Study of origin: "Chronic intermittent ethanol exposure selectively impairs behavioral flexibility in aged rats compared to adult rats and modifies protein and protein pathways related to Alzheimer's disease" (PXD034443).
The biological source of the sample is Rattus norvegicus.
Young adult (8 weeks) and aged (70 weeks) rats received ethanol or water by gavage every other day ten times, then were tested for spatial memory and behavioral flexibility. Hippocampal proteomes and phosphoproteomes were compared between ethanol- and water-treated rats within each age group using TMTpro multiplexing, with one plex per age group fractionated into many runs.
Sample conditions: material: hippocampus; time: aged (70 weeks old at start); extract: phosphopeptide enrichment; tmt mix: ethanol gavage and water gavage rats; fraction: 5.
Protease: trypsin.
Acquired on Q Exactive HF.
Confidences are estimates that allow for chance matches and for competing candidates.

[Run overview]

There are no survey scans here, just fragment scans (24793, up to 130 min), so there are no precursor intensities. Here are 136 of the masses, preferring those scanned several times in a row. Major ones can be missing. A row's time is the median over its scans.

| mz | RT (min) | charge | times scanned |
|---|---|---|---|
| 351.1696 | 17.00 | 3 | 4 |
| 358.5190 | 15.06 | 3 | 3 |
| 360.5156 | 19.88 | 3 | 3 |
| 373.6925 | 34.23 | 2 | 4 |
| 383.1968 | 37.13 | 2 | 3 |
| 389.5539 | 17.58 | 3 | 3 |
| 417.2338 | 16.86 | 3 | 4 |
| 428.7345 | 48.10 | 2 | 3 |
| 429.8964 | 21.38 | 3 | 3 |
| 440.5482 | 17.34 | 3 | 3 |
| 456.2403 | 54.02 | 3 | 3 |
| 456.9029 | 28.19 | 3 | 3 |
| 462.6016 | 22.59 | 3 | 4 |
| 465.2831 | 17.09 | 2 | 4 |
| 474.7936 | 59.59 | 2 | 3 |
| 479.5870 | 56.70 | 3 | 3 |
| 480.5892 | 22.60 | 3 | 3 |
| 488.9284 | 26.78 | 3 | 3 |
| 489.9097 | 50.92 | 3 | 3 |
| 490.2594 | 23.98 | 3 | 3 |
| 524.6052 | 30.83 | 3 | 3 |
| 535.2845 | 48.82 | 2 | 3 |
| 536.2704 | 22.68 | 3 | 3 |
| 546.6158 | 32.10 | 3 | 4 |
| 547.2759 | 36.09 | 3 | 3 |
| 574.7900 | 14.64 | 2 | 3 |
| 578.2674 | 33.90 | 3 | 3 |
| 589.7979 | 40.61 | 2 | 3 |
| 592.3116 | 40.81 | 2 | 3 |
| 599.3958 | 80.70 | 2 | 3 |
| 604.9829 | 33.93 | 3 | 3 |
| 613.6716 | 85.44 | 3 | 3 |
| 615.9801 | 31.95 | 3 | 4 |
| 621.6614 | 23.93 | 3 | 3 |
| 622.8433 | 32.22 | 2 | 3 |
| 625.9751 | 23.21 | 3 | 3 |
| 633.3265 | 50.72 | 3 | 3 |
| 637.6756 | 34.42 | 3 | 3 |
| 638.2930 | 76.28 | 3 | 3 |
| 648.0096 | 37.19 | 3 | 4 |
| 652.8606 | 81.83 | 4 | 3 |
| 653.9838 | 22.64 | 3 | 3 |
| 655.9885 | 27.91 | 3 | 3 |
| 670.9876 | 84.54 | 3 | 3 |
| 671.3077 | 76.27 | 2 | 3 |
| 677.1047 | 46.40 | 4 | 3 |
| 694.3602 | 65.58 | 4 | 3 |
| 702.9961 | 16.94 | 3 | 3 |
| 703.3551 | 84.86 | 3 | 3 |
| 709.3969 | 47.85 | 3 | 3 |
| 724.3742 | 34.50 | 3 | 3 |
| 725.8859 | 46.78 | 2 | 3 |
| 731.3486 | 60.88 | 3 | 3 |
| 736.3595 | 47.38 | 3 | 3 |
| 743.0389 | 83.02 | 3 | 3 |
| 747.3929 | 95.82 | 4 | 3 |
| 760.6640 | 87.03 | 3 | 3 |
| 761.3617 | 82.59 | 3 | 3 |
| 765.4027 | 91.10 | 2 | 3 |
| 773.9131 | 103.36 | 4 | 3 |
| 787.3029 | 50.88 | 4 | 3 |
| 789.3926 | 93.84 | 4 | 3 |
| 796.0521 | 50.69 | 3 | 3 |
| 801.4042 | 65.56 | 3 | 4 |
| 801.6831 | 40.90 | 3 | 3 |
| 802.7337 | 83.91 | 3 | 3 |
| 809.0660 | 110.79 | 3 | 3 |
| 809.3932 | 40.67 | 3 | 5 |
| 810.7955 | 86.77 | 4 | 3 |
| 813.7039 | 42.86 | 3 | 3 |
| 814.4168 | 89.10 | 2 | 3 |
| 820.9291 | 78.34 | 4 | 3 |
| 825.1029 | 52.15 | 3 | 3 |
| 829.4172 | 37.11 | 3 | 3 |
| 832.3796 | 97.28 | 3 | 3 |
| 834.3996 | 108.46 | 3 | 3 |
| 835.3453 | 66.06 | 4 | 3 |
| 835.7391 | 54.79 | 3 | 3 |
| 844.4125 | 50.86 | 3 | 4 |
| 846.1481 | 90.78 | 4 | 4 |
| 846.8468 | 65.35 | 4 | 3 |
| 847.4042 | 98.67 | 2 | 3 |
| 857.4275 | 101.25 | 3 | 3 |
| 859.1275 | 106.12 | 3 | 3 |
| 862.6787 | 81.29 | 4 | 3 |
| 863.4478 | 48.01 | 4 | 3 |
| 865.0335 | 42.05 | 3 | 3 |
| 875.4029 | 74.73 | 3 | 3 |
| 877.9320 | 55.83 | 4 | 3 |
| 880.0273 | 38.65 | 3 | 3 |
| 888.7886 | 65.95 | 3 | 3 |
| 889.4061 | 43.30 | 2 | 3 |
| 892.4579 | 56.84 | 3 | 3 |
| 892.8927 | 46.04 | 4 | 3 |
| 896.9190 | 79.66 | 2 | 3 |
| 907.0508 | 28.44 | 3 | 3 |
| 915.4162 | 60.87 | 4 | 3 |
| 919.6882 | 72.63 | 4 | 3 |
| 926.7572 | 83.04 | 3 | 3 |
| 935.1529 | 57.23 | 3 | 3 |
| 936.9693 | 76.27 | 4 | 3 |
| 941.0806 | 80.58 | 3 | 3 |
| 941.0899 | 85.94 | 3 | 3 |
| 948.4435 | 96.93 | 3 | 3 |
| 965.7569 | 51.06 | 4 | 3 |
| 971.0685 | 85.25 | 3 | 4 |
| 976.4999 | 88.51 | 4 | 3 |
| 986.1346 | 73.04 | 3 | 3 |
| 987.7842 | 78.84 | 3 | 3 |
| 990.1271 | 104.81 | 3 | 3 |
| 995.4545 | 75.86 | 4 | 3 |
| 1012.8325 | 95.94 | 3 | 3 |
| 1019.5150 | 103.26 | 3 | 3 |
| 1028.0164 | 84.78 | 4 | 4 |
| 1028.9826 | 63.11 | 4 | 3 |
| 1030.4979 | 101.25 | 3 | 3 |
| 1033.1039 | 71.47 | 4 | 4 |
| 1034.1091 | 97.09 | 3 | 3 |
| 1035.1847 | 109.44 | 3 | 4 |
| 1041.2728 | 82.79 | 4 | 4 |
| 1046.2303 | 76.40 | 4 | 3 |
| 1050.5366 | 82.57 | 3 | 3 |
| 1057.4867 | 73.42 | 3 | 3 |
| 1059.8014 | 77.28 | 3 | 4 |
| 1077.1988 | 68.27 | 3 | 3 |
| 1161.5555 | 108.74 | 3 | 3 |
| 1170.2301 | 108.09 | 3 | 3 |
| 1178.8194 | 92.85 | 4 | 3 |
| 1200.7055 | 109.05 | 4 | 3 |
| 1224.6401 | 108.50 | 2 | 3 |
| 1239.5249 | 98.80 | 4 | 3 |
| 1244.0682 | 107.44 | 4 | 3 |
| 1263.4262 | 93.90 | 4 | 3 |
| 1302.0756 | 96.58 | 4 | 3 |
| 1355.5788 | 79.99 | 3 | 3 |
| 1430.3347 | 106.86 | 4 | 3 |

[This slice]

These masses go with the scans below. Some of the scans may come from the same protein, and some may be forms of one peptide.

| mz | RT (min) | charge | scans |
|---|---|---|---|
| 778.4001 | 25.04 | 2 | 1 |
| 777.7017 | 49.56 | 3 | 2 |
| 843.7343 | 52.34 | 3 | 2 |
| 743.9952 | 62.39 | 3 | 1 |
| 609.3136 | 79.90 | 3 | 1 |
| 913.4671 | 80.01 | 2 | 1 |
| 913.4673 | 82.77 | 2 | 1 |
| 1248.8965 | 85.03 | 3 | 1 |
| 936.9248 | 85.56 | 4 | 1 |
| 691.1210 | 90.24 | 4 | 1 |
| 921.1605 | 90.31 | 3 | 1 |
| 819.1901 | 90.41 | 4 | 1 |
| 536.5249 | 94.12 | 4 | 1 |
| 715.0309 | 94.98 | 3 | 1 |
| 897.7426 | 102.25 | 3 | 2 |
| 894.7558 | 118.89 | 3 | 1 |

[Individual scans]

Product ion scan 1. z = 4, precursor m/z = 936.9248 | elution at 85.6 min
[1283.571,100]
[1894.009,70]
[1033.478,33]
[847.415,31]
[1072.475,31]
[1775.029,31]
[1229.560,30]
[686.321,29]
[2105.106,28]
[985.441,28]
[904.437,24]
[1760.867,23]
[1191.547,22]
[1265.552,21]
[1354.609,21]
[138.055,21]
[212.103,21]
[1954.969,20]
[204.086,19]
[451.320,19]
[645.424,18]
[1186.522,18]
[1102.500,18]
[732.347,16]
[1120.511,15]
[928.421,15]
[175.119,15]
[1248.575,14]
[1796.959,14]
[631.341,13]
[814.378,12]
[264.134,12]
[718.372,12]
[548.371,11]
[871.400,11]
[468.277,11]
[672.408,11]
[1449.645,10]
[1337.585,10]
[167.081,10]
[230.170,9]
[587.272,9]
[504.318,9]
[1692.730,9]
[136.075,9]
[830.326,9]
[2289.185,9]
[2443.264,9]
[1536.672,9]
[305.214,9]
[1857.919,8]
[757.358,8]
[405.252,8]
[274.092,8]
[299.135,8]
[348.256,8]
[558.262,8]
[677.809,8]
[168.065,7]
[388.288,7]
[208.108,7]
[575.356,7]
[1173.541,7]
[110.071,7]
Ions assigned: 175.119 y1; 558.262 y6; 686.321 y8; 757.358 y9; 814.378 y10; 871.400 y11; 928.421 y12; 985.441 y13; 1072.475 y14; 1186.522 y15; 1283.571 y16; 1354.609 y17; 677.809 y17^2+; 1760.867 y21; 1857.919 y22; 1954.969 y23; 468.277 b1; 631.341 b2; 718.372 b3; 847.415 b4; 904.437 b5; 1033.478 b6; 1120.511 b7; 1191.547 b8; 1248.575 b9; 1449.645 b12; 1536.672 b13; 1265.552 y16-H2O; 1337.585 y17-NH3; 1102.500 b7-H2O; 1173.541 b8-H2O; 1692.730 b15-H3PO4; 212.103 internal-PN; 299.135 internal-PNS; 405.252 internal-PPPL; 504.318 internal-PPPLV; 575.356 internal-PPPLVA; 136.075 Y immonium; 305.214 whole tag
Leading candidate: [+304.2071]-YYSEGESAGGGSSSS[+79.9663]PPPPLVAPNSGGGGAAGGGPGDR
Match probability: 0.70
Could also be: [+304.2071]-YYSEGESAGGGSSS[+79.9663]SPPPPLVAPNSGGGGAAGGGPGDR (0.20)

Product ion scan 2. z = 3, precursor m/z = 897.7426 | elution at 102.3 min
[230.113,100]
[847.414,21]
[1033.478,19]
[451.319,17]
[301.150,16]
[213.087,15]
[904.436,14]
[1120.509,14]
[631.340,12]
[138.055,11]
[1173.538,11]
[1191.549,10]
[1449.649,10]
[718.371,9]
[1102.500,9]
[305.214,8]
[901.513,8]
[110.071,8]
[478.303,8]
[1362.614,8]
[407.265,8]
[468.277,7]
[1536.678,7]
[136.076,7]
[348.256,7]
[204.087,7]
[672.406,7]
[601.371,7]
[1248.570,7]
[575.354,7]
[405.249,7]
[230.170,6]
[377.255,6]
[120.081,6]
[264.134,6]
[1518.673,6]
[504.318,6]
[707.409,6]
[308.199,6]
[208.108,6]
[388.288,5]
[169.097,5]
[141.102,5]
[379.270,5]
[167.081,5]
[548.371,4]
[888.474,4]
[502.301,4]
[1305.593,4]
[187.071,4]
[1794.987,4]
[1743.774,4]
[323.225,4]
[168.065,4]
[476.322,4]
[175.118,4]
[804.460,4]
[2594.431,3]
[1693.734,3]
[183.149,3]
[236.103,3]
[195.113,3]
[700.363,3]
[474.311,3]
Ions assigned: 230.113 y2; 301.150 y3; 707.409 y7; 804.460 y8; 901.513 y9; 468.277 b1; 631.340 b2; 718.371 b3; 847.414 b4; 904.436 b5; 1033.478 b6; 1120.509 b7; 1191.549 b8; 1248.570 b9; 1305.593 b10; 1362.614 b11; 1449.649 b12; 1536.678 b13; 213.087 y2-NH3; 700.363 b3-H2O; 1102.500 b7-H2O; 1173.538 b8-H2O; 1518.673 b13-H2O; 141.102 internal-AP-CO; 169.097 internal-AP; 187.071 internal-EG; 195.113 internal-PP; 308.199 internal-PPL; 405.249 internal-PPPL; 407.265 internal-PPLV; 478.303 internal-PPLVA; 502.301 internal-PPPPL; 504.318 internal-PPPLV; 575.354 internal-PPPLVA; 601.371 internal-PPPPLV; 136.076 Y immonium; 305.214 whole tag
Leading candidate: [+304.2071]-YYSEGESAGGGSSSS[+79.9663]PPPPLVAPN
Match probability: 0.85
Could also be: [+304.2071]-YYSEGESAGGGSSS[+79.9663]SPPPPLVAPN (0.10)

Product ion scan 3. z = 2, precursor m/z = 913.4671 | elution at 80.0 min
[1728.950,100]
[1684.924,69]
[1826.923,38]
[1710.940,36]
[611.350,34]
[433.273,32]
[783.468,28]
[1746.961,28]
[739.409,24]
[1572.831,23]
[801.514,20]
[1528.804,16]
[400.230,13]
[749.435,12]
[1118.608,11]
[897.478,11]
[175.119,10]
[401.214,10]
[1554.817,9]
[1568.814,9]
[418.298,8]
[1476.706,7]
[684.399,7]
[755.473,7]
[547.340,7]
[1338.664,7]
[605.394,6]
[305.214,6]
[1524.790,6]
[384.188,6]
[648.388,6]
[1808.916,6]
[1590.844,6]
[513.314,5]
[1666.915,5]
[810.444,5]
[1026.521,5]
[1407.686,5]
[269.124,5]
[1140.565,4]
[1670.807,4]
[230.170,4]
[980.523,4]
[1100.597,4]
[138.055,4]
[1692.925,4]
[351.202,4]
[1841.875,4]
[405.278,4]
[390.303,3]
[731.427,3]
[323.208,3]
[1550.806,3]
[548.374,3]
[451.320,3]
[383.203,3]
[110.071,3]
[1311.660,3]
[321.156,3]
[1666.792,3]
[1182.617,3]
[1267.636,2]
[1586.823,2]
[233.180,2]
Ions assigned: 175.119 y1; 401.214 y3; 611.350 y5; 418.298 b1; 547.340 b2; 648.388 b3; 749.435 b4; 383.203 y3-H2O; 384.188 y3-NH3; 731.427 b4-H2O; 390.303 a1; 305.214 whole tag
Leading candidate: [+304.2071]-LETTPTTS[+79.9663]PLPER
Match probability: 0.70
Could also be: [+304.2071]-LETTPT[+79.9663]TSPLPER (0.10); [+304.2071]-LETTPTT[+79.9663]SPLPER (0.10)

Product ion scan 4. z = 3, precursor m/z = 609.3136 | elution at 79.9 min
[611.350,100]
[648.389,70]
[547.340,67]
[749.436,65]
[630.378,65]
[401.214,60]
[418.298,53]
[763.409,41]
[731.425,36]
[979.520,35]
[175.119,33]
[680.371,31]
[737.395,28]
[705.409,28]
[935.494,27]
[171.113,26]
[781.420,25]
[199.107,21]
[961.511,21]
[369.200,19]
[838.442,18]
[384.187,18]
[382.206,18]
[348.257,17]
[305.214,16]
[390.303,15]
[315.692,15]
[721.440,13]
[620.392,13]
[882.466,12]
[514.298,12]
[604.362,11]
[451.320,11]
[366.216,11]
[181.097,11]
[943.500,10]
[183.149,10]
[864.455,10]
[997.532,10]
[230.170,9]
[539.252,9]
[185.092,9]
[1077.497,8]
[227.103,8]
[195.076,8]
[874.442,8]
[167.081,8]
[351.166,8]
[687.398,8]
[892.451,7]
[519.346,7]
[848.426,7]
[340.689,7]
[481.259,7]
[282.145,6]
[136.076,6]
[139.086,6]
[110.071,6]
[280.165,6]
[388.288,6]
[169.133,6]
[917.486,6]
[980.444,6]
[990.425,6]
Ions assigned: 175.119 y1; 401.214 y3; 514.298 y4; 611.350 y5; 980.444 y8; 1077.497 y9; 539.252 y9^2+; 418.298 b1; 547.340 b2; 648.389 b3; 749.436 b4; 384.187 y3-NH3; 680.371 y6-H3PO4; 340.689 y6-H3PO4^2+; 781.420 y7-H3PO4; 882.466 y8-H3PO4; 979.520 y9-H3PO4; 630.378 b3-H2O; 731.425 b4-H2O; 390.303 a1; 519.346 a2; 620.392 a3; 721.440 a4; 171.113 internal-TP-CO; 181.097 internal-TP-H2O; 199.107 internal-TP; 227.103 internal-PE; 305.214 whole tag
Leading candidate: [+304.2071]-LETTPTTS[+79.9663]PLPER
Match probability: 0.99

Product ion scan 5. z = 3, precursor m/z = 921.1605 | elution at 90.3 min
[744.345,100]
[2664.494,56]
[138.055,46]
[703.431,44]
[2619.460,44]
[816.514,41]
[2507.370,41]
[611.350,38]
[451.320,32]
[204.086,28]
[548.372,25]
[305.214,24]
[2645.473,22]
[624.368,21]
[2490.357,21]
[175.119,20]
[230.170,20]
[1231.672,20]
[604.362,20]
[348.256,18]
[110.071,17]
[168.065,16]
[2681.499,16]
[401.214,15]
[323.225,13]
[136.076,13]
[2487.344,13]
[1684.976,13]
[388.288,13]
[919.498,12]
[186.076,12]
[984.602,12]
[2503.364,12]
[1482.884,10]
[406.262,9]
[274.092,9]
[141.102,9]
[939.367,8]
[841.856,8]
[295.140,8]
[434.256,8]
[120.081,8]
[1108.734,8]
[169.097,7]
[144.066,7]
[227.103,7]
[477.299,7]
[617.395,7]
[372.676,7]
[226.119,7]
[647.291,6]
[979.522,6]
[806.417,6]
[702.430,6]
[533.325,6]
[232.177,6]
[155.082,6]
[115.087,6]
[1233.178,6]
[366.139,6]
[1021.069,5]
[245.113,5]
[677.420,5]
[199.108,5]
Relative to scan 4, the neutral mass is about 935.54 Da heavier. Recurring here: that scan's y1, y3 and y5. Shifted by that mass: scan 4's b2 to 1482.884 (b8 here), b4 to 1684.976 (b10 here).
Ions assigned: 175.119 y1; 401.214 y3; 611.350 y5; 406.262 b1; 477.299 b2; 624.368 b3; 677.420 b7^2+; 1482.884 b8; 1684.976 b10; 979.522 y9-H3PO4; 120.081 F immonium; 305.214 whole tag
Leading candidate: [+304.2071]-TAFPSK[+304.2071]LETTPTTS[+79.9663]PLPER
Match probability: 0.75
Could also be: [+304.2071]-TAFPSK[+304.2071]LETTPTT[+79.9663]SPLPER (0.05); [+304.2071]-TAFPSK[+304.2071]LETTPT[+79.9663]TSPLPER (0.05)

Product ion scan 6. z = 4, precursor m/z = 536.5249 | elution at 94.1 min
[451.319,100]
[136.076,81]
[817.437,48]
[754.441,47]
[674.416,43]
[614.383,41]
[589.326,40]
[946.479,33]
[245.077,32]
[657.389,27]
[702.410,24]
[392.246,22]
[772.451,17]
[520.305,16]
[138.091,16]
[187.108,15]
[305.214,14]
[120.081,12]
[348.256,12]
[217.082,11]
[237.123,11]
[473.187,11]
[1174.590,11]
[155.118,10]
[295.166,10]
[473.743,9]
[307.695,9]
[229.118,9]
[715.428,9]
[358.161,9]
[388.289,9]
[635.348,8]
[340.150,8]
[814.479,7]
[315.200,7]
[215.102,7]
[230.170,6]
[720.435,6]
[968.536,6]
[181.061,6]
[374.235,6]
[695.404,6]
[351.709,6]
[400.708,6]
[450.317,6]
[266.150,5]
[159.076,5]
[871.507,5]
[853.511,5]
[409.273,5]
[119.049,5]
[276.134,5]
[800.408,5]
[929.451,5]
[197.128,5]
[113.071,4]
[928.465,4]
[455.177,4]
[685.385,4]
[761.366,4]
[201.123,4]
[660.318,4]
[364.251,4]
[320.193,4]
Ions assigned: 451.319 y1; 614.383 y2; 307.695 y2^2+; 715.428 y3; 772.451 y4; 392.246 b1; 520.305 b2; 754.441 y4-H2O; 853.511 y5-H2O; 968.536 y6-H2O; 589.326 b3-H3PO4; 702.410 b4-H3PO4; 817.437 b5-H3PO4; 946.479 b6-H3PO4; 1174.590 b8-H3PO4; 364.251 a1; 159.076 internal-GT; 187.108 internal-DV-CO; 201.123 internal-ID-CO; 215.102 internal-DV; 217.082 internal-DE-CO; 229.118 internal-ID; 245.077 internal-DE; 340.150 internal-IDE-H2O; 358.161 internal-IDE; 473.187 internal-DEID; 136.076 Y immonium; 305.214 whole tag
Leading candidate: [+304.2071]-SQS[+79.9663]IDEIDVGTYK[+304.2071]
Match probability: 0.99

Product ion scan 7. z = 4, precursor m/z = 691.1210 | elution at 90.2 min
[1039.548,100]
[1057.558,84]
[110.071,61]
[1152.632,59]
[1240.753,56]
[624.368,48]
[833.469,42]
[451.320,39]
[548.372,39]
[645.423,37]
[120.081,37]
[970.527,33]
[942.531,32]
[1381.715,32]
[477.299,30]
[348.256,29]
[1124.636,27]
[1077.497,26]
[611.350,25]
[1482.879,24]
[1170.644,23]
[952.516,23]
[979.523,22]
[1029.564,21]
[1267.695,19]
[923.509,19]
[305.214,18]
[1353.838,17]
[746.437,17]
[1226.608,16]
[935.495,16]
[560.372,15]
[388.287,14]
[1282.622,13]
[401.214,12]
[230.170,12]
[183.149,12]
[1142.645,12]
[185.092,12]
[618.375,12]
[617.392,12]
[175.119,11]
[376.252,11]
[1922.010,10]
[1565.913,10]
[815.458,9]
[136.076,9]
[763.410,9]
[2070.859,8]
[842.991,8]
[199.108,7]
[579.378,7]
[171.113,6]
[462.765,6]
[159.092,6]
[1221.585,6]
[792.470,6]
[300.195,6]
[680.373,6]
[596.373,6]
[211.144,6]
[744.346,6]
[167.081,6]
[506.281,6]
Relative to scan 4, this peptide measures about 935.54 Da heavier. Recurring here: that scan's y1, y3, y5 and y9. Moved by the same mass: scan 4's b1 to 1353.838 (b7 here), b2 to 1482.879 (b8 here).
Ions assigned: 175.119 y1; 401.214 y3; 611.350 y5; 1077.497 y9; 477.299 b2; 624.368 b3; 1240.753 b6; 1353.838 b7; 1482.879 b8; 792.470 b9^2+; 842.991 b10^2+; 680.373 y6-H3PO4; 979.523 y9-H3PO4; 1565.913 b9-H2O; 596.373 a3; 617.392 internal-PSK[+304.2071]; 120.081 F immonium; 305.214 whole tag
Leading candidate: [+304.2071]-TAFPSK[+304.2071]LETTPTTS[+79.9663]PLPER
Match probability: 0.95

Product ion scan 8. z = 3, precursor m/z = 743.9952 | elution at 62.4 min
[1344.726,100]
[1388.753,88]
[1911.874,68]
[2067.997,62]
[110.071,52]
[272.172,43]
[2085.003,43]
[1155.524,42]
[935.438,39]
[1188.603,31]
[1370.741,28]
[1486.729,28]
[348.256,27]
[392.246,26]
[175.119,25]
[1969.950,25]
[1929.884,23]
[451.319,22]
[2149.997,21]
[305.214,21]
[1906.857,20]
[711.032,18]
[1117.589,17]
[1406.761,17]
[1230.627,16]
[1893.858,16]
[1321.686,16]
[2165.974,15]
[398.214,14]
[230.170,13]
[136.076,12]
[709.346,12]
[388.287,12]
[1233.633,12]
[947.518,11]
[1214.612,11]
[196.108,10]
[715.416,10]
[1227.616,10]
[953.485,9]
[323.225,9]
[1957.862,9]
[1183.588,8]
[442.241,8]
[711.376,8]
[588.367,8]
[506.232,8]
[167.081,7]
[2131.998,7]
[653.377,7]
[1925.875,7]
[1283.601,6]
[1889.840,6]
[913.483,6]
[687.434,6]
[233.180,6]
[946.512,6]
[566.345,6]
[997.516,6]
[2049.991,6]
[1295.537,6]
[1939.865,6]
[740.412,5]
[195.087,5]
Ions assigned: 175.119 y1; 709.346 y5; 935.438 y7; 1155.524 y9; 1295.537 b8; 715.416 b4-H3PO4; 136.076 Y immonium; 305.214 whole tag
Leading candidate: [+304.2071]-GQRS[+79.9663]M[+15.9949]DGYPEQFC[+57.0215]VR
Match probability: 0.85

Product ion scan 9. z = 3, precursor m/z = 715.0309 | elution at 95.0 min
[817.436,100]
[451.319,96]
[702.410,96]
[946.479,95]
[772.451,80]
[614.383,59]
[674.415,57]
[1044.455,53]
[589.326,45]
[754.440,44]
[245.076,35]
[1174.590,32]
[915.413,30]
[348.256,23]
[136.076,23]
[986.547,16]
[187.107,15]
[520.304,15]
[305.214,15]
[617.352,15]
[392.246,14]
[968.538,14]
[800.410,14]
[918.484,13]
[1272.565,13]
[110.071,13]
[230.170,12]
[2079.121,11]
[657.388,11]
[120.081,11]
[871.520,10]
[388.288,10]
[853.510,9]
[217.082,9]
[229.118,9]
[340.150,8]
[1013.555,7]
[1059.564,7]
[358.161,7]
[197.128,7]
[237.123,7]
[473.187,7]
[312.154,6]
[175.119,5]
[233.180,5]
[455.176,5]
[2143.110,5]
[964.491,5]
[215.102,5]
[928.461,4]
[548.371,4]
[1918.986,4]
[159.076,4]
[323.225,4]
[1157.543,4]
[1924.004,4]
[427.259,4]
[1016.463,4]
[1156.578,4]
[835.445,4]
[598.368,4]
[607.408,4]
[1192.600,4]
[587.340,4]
The same neutral mass as scan 6, at another charge. Shared peaks include that scan's b1, b2, y1, y2 and y4.
Ions assigned: 451.319 y1; 614.383 y2; 772.451 y4; 871.520 y5; 986.547 y6; 392.246 b1; 520.304 b2; 915.413 b5; 1044.455 b6; 1157.543 b7; 1272.565 b8; 754.440 y4-H2O; 853.510 y5-H2O; 427.259 y5-H2O^2+; 968.538 y6-H2O; 589.326 b3-H3PO4; 702.410 b4-H3PO4; 817.436 b5-H3PO4; 946.479 b6-H3PO4; 1059.564 b7-H3PO4; 1174.590 b8-H3PO4; 1016.463 a6; 159.076 internal-GT; 187.107 internal-DV-CO; 215.102 internal-DV; 217.082 internal-DE-CO; 229.118 internal-ID; 245.076 internal-DE; 340.150 internal-IDE-H2O; 358.161 internal-IDE; 473.187 internal-DEID; 136.076 Y immonium; 305.214 whole tag
Leading candidate: [+304.2071]-SQS[+79.9663]IDEIDVGTYK[+304.2071]
Match probability: 0.99

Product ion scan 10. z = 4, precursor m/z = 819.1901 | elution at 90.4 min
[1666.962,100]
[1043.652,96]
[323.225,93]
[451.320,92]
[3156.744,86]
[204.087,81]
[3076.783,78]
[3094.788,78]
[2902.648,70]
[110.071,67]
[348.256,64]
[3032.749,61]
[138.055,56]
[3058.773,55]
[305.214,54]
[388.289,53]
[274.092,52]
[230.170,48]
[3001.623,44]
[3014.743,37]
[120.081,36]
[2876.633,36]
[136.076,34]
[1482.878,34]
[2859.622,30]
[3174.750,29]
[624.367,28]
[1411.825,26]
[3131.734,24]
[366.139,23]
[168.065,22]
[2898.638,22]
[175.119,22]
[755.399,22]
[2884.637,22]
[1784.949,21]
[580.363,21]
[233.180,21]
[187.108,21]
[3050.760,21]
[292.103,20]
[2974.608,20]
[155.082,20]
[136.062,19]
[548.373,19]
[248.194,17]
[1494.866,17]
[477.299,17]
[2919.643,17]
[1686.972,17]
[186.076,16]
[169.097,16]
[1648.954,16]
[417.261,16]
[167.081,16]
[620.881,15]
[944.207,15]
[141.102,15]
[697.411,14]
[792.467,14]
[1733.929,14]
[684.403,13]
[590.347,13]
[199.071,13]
Relative to scan 7, this peptide measures about 512.28 Da heavier. The peaks in common include that scan's b2, b3, b8 and b9^2+.
Ions assigned: 451.320 y1; 417.261 y4^2+; 1043.652 y6; 755.399 y10^2+; 477.299 b2; 624.367 b3; 620.881 b6^2+; 1482.878 b8; 792.467 b9^2+; 1411.825 y10-H3PO4; 1666.962 b10-H3PO4; 120.081 F immonium; 305.214 whole tag
Leading candidate: [+304.2071]-TAFPSK[+304.2071]LETT[+79.9663]PTTS[+79.9663]PLPERK[+304.2071]
Match probability: 0.65
Could also be: [+304.2071]-TAFPSK[+304.2071]LETT[+79.9663]PTT[+79.9663]SPLPERK[+304.2071] (0.10); [+304.2071]-TAFPSK[+304.2071]LETT[+79.9663]PT[+79.9663]TSPLPERK[+304.2071] (0.10)

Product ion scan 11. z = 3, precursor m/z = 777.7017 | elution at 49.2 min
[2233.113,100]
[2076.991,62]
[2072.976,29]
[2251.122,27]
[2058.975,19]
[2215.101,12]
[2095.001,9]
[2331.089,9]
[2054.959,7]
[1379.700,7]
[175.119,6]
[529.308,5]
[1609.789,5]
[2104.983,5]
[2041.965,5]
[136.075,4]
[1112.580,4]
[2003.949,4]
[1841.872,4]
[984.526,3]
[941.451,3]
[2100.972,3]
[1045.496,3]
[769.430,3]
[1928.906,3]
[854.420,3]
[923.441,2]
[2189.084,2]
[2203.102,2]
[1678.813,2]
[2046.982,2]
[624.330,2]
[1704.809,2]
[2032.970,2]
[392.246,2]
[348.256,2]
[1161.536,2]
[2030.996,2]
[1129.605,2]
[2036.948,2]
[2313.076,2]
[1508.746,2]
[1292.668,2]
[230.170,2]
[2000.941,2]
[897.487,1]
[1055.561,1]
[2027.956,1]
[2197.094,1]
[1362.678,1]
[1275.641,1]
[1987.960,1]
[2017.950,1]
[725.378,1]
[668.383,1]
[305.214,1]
Ions assigned: 175.119 y1; 529.308 y5; 1129.605 y11; 1292.668 y12; 1379.700 y13; 1508.746 y14; 1609.789 y15; 392.246 b1; 668.383 y6-NH3; 769.430 y7-NH3; 897.487 y8-NH3; 984.526 y9-NH3; 1055.561 y10-NH3; 1112.580 y11-NH3; 1275.641 y12-NH3; 1362.678 y13-NH3; 1678.813 y16-H3PO4; 1841.872 y17-H3PO4; 624.330 b3-H3PO4; 725.378 b4-H3PO4; 854.420 b5-H3PO4; 941.451 b6-H3PO4; 1161.536 b8-H3PO4; 1704.809 b13-H3PO4; 1987.960 b16-H3PO4; 2331.089 parent; 136.075 Y immonium; 305.214 whole tag
Leading candidate: [+304.2071]-SYS[+79.9663]TESYGASQTRPVSAR
Match probability: 0.90
Could also be: [+304.2071]-SYST[+79.9663]ESYGASQTRPVSAR (0.05)

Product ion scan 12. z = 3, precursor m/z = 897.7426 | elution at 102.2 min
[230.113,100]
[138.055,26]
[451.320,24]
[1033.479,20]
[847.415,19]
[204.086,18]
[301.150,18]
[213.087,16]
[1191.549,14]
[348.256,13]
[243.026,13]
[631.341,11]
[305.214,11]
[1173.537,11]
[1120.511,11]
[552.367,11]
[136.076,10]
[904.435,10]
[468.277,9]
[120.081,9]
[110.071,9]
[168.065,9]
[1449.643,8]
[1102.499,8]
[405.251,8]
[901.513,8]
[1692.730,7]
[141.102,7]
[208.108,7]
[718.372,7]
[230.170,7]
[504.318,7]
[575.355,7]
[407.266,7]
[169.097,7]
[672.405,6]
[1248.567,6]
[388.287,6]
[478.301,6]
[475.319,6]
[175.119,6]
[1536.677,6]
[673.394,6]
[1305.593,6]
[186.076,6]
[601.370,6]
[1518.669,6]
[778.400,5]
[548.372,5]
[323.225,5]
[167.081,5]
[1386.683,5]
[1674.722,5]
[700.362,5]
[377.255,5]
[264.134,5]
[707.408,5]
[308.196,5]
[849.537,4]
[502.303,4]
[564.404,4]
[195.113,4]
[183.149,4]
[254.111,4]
The same precursor as scan 2 and at about the same time. Shared peaks include scan 2's b9, b10, b12, b13, y2, y3, y7 and y9.
Ions assigned: 230.113 y2; 301.150 y3; 707.408 y7; 901.513 y9; 468.277 b1; 631.341 b2; 718.372 b3; 847.415 b4; 904.435 b5; 1033.479 b6; 1120.511 b7; 1191.549 b8; 1248.567 b9; 1305.593 b10; 1449.643 b12; 1536.677 b13; 213.087 y2-NH3; 700.362 b3-H2O; 1102.499 b7-H2O; 1173.537 b8-H2O; 1518.669 b13-H2O; 1692.730 b15-H3PO4; 141.102 internal-AP-CO; 169.097 internal-AP; 195.113 internal-PP; 308.196 internal-PPL; 405.251 internal-PPPL; 407.266 internal-PPLV; 478.301 internal-PPLVA; 502.303 internal-PPPPL; 504.318 internal-PPPLV; 575.355 internal-PPPLVA; 601.370 internal-PPPPLV; 136.076 Y immonium; 305.214 whole tag
Leading candidate: [+304.2071]-YYSEGESAGGGSSSS[+79.9663]PPPPLVAPN
Match probability: 0.80
Could also be: [+304.2071]-YYSEGESAGGGSSS[+79.9663]SPPPPLVAPN (0.15)

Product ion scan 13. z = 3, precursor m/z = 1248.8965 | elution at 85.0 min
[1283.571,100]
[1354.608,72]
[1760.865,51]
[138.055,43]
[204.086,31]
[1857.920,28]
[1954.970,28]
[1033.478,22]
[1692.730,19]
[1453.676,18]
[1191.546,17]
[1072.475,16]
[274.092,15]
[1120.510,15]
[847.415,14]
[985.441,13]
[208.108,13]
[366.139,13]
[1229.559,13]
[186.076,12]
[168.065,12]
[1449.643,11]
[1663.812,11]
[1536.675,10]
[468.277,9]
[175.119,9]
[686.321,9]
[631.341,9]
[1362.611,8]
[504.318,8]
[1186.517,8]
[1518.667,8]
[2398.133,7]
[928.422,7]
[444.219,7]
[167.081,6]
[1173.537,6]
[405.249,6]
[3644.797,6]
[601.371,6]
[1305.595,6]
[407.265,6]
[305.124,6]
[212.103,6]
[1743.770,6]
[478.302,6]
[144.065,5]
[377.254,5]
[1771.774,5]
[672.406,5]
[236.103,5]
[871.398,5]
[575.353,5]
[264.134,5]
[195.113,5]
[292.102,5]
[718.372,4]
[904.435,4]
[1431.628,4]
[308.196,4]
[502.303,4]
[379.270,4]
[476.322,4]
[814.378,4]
Relative to scan 2, the neutral mass is about 1053.46 Da heavier. Shared peaks include scan 2's b5, b6, b7, b8, b10, b11, b12 and b13. Shifted by that mass: that scan's y2 to 1283.571 (y16 here), y3 to 1354.608 (y17 here), y7 to 1760.865 (y21 here), y8 to 1857.920 (y22 here), y9 to 1954.970 (y23 here).
Ions assigned: 175.119 y1; 444.219 y4; 686.321 y8; 814.378 y10; 871.398 y11; 928.422 y12; 985.441 y13; 1072.475 y14; 1186.517 y15; 1283.571 y16; 1354.608 y17; 1453.676 y18; 1663.812 y20; 1760.865 y21; 1857.920 y22; 1954.970 y23; 468.277 b1; 631.341 b2; 718.372 b3; 847.415 b4; 904.435 b5; 1033.478 b6; 1120.510 b7; 1191.546 b8; 1305.595 b10; 1362.611 b11; 1449.643 b12; 1536.675 b13; 1173.537 b8-H2O; 1431.628 b12-H2O; 1518.667 b13-H2O; 1692.730 b15-H3PO4; 195.113 internal-PP; 212.103 internal-PN; 308.196 internal-PPL; 405.249 internal-PPPL; 407.265 internal-PPLV; 478.302 internal-PPLVA; 502.303 internal-PPPPL; 504.318 internal-PPPLV; 575.353 internal-PPPLVA; 601.371 internal-PPPPLV
Leading candidate: [+304.2071]-YYSEGESAGGGSSSS[+79.9663]PPPPLVAPNSGGGGAAGGGPGDR
Match probability: 0.85
Could also be: [+304.2071]-YYSEGESAGGGSSS[+79.9663]SPPPPLVAPNSGGGGAAGGGPGDR (0.10)

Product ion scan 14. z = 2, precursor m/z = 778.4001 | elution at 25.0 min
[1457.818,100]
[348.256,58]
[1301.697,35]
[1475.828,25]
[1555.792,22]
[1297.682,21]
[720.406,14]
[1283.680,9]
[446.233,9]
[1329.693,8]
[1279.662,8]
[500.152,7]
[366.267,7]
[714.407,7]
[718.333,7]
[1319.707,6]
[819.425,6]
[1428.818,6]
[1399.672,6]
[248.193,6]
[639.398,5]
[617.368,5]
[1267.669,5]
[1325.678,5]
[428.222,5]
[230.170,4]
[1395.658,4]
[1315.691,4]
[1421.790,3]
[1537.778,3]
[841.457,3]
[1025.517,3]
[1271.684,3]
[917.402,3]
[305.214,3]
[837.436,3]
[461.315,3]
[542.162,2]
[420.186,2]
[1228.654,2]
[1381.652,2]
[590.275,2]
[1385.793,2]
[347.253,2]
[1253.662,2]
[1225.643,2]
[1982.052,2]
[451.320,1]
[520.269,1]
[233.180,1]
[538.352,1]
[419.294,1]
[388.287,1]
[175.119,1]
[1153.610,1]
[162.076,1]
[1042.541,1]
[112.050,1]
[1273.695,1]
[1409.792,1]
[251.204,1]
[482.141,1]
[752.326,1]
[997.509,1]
Ions assigned: 451.320 y1; 538.352 y2; 639.398 y3; 841.457 y5; 461.315 b1; 917.402 b5; 997.509 y7-H3PO4; 617.368 b3-H3PO4; 819.425 b5-H3PO4; 1555.792 parent; 305.214 whole tag
Leading candidate: [+304.2071]-RSS[+79.9663]SDTSK[+304.2071]
Match probability: 0.50
Could also be: [+304.2071]-RS[+79.9663]SSDTSK[+304.2071] (0.35)

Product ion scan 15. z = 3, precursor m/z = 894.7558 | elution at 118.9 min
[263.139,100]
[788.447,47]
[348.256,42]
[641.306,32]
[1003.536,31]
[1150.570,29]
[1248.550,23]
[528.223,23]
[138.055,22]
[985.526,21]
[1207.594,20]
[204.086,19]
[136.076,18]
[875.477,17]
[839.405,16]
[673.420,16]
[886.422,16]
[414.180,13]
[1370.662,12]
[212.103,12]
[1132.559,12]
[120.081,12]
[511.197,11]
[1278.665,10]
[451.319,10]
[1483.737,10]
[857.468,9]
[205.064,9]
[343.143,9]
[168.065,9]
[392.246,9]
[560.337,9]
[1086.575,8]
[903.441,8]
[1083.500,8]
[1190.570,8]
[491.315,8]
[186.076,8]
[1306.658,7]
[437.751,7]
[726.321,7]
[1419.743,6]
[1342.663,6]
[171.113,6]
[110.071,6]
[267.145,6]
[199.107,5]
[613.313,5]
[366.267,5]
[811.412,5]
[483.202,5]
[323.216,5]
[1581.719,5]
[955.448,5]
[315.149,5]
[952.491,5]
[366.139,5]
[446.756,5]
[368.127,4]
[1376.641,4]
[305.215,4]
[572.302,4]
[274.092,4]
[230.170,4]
Ions assigned: 263.139 y2; 903.441 y9; 392.246 b1; 491.315 b2; 886.422 b5; 1248.550 b8; 1581.719 b11; 560.337 b3-H3PO4; 673.420 b4-H3PO4; 788.447 b5-H3PO4; 875.477 b6-H3PO4; 955.448 b6-H2O; 1003.536 b7-H3PO4; 1083.500 b7-H2O; 1150.570 b8-H3PO4; 1207.594 b9-H3PO4; 1370.662 b10-H3PO4; 1483.737 b11-H3PO4; 171.113 internal-PT-CO; 199.107 internal-PT; 205.064 internal-M[+15.9949]G; 212.103 internal-PGG; 343.143 internal-PGGM; 368.127 internal-M[+15.9949]GY; 414.180 internal-PGGMA; 528.223 internal-PGGMAN; 120.081 F immonium; 136.076 Y immonium; 305.215 whole tag
Leading candidate: [+304.2071]-SVS[+79.9663]LDSQM[+15.9949]GYLPTPGGMANLPF
Match probability: 0.99

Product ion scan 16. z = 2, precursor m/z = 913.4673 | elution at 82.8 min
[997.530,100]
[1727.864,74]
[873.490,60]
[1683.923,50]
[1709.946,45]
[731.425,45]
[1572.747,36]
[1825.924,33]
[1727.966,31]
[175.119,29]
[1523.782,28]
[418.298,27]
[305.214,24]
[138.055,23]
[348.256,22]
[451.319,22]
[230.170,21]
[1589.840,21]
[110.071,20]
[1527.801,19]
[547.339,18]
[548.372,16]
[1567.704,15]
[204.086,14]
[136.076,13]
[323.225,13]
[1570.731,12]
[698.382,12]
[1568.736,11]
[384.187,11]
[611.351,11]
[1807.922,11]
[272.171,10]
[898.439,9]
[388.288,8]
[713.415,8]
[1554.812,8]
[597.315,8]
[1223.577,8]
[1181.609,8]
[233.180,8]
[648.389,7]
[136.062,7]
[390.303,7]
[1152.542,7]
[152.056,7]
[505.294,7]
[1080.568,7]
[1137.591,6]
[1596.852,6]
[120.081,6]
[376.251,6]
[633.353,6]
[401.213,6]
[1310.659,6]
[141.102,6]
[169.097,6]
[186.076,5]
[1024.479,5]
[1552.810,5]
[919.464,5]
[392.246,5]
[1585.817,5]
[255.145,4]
Same neutral mass as scan 4, in a different charge state, but 3 min later. A modification may sit on another residue here, which would move the fragments between the two sites. The peaks in common include scan 4's b1, b2, b3, y1, y3 and y5.
Ions assigned: 175.119 y1; 401.213 y3; 611.351 y5; 698.382 y6; 997.530 y9; 418.298 b1; 547.339 b2; 648.389 b3; 384.187 y3-NH3; 1080.568 y10-H3PO4; 1181.609 y11-H3PO4; 1310.659 y12-H3PO4; 731.425 b4-H3PO4; 390.303 a1; 1825.924 parent; 305.214 whole tag
Leading candidate: [+304.2071]-LETT[+79.9663]PTTSPLPER
Match probability: 0.98

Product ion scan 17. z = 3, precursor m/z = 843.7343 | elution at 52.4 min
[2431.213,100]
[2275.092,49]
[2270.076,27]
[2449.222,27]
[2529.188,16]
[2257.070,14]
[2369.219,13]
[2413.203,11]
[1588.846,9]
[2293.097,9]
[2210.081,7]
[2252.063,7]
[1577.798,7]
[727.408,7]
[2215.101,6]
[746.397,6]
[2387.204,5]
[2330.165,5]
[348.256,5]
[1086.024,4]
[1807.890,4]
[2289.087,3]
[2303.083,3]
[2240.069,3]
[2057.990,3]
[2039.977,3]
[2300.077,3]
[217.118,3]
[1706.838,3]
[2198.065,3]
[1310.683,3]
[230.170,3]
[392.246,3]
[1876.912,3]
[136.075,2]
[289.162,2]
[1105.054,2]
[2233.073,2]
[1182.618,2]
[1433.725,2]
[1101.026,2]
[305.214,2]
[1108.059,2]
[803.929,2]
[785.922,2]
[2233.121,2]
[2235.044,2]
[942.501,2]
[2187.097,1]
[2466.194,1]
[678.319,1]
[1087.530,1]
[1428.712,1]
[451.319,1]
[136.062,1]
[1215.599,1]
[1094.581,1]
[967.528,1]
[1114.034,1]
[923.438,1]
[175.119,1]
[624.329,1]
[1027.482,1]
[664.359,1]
Relative to scan 11, the neutral mass is about 198.10 Da heavier. Recurring here: that scan's b1. Moved by the same mass: that scan's y5 to 727.408 (y7 here), y13 to 1577.798 (y15 here), y14 to 1706.838 (y16 here), y15 to 1807.890 (y17 here).
Ions assigned: 217.118 y2; 727.408 y7; 664.359 y13^2+; 1577.798 y15; 1706.838 y16; 1807.890 y17; 392.246 b1; 967.528 y9-NH3; 1182.618 y11-NH3; 1310.683 y13-NH3; 1876.912 y18-H3PO4; 2039.977 y19-H3PO4; 624.329 b3-H3PO4; 2215.101 b18-H3PO4; 1108.059 b18-H3PO4^2+; 2529.188 parent; 136.075 Y immonium; 305.214 whole tag
Leading candidate: [+304.2071]-SYS[+79.9663]TESYGASQTRPVSARPT
Match probability: 0.80
Could also be: [+304.2071]-SYST[+79.9663]ESYGASQTRPVSARPT (0.05)

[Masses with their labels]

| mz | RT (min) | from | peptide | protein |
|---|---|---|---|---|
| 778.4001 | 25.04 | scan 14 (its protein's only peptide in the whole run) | [+304.2071]-RSS[+79.9663]SDTSK[+304.2071] (site uncertain) | Syt17 (rests on one peptide) |
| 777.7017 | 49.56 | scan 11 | [+304.2071]-SYS[+79.9663]TESYGASQTRPVSAR (site uncertain) | Lrrc7 |
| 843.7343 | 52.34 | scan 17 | [+304.2071]-SYS[+79.9663]TESYGASQTRPVSARPT (site uncertain) | Lrrc7 |
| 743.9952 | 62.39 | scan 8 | [+304.2071]-GQRS[+79.9663]M[+15.9949]DGYPEQFC[+57.0215]VR | Lrrc7 |
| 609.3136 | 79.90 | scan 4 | [+304.2071]-LETTPTTS[+79.9663]PLPER | Lrrc7 |
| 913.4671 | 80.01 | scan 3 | [+304.2071]-LETTPTTS[+79.9663]PLPER (site uncertain) | Lrrc7 |
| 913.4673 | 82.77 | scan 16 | [+304.2071]-LETT[+79.9663]PTTSPLPER | Lrrc7 |
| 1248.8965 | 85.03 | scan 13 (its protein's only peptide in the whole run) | [+304.2071]-YYSEGESAGGGSSSS[+79.9663]PPPPLVAPNSGGGGAAGGGPGDR (site uncertain) | Ddhd1 (rests on one peptide) |
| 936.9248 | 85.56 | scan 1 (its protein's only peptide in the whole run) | [+304.2071]-YYSEGESAGGGSSSS[+79.9663]PPPPLVAPNSGGGGAAGGGPGDR (site uncertain) | Ddhd1 (rests on one peptide) |
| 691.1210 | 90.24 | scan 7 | [+304.2071]-TAFPSK[+304.2071]LETTPTTS[+79.9663]PLPER | Lrrc7 |
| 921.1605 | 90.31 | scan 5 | [+304.2071]-TAFPSK[+304.2071]LETTPTTS[+79.9663]PLPER (site uncertain) | Lrrc7 |
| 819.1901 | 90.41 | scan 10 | [+304.2071]-TAFPSK[+304.2071]LETT[+79.9663]PTTS[+79.9663]PLPERK[+304.2071] (site uncertain) | Lrrc7 |
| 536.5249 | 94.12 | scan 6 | [+304.2071]-SQS[+79.9663]IDEIDVGTYK[+304.2071] | Lrrc7 |
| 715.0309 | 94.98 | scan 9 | [+304.2071]-SQS[+79.9663]IDEIDVGTYK[+304.2071] | Lrrc7 |
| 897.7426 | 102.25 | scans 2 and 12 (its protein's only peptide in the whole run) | [+304.2071]-YYSEGESAGGGSSSS[+79.9663]PPPPLVAPN (site uncertain) | Ddhd1 (rests on one peptide) |
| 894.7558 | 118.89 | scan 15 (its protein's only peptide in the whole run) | [+304.2071]-SVS[+79.9663]LDSQM[+15.9949]GYLPTPGGMANLPF | Bcl9l (rests on one peptide) |

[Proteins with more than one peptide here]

- Scans 1, 2, 12 and 13: 2 peptides of DDHD domain containing 1 (Ddhd1, A0A8I5ZSB2). These scans cover residues 93-130 of its 917 residues.
- Scans 3, 4, 5, 6, 7, 8, 9, 10, 11, 16 and 17: 7 peptides of Leucine-rich repeat-containing protein 7 (Lrrc7, P70587). These scans cover residues 856-875, 947-959, 1204-1223 and 1389-1403 of its 1490 residues.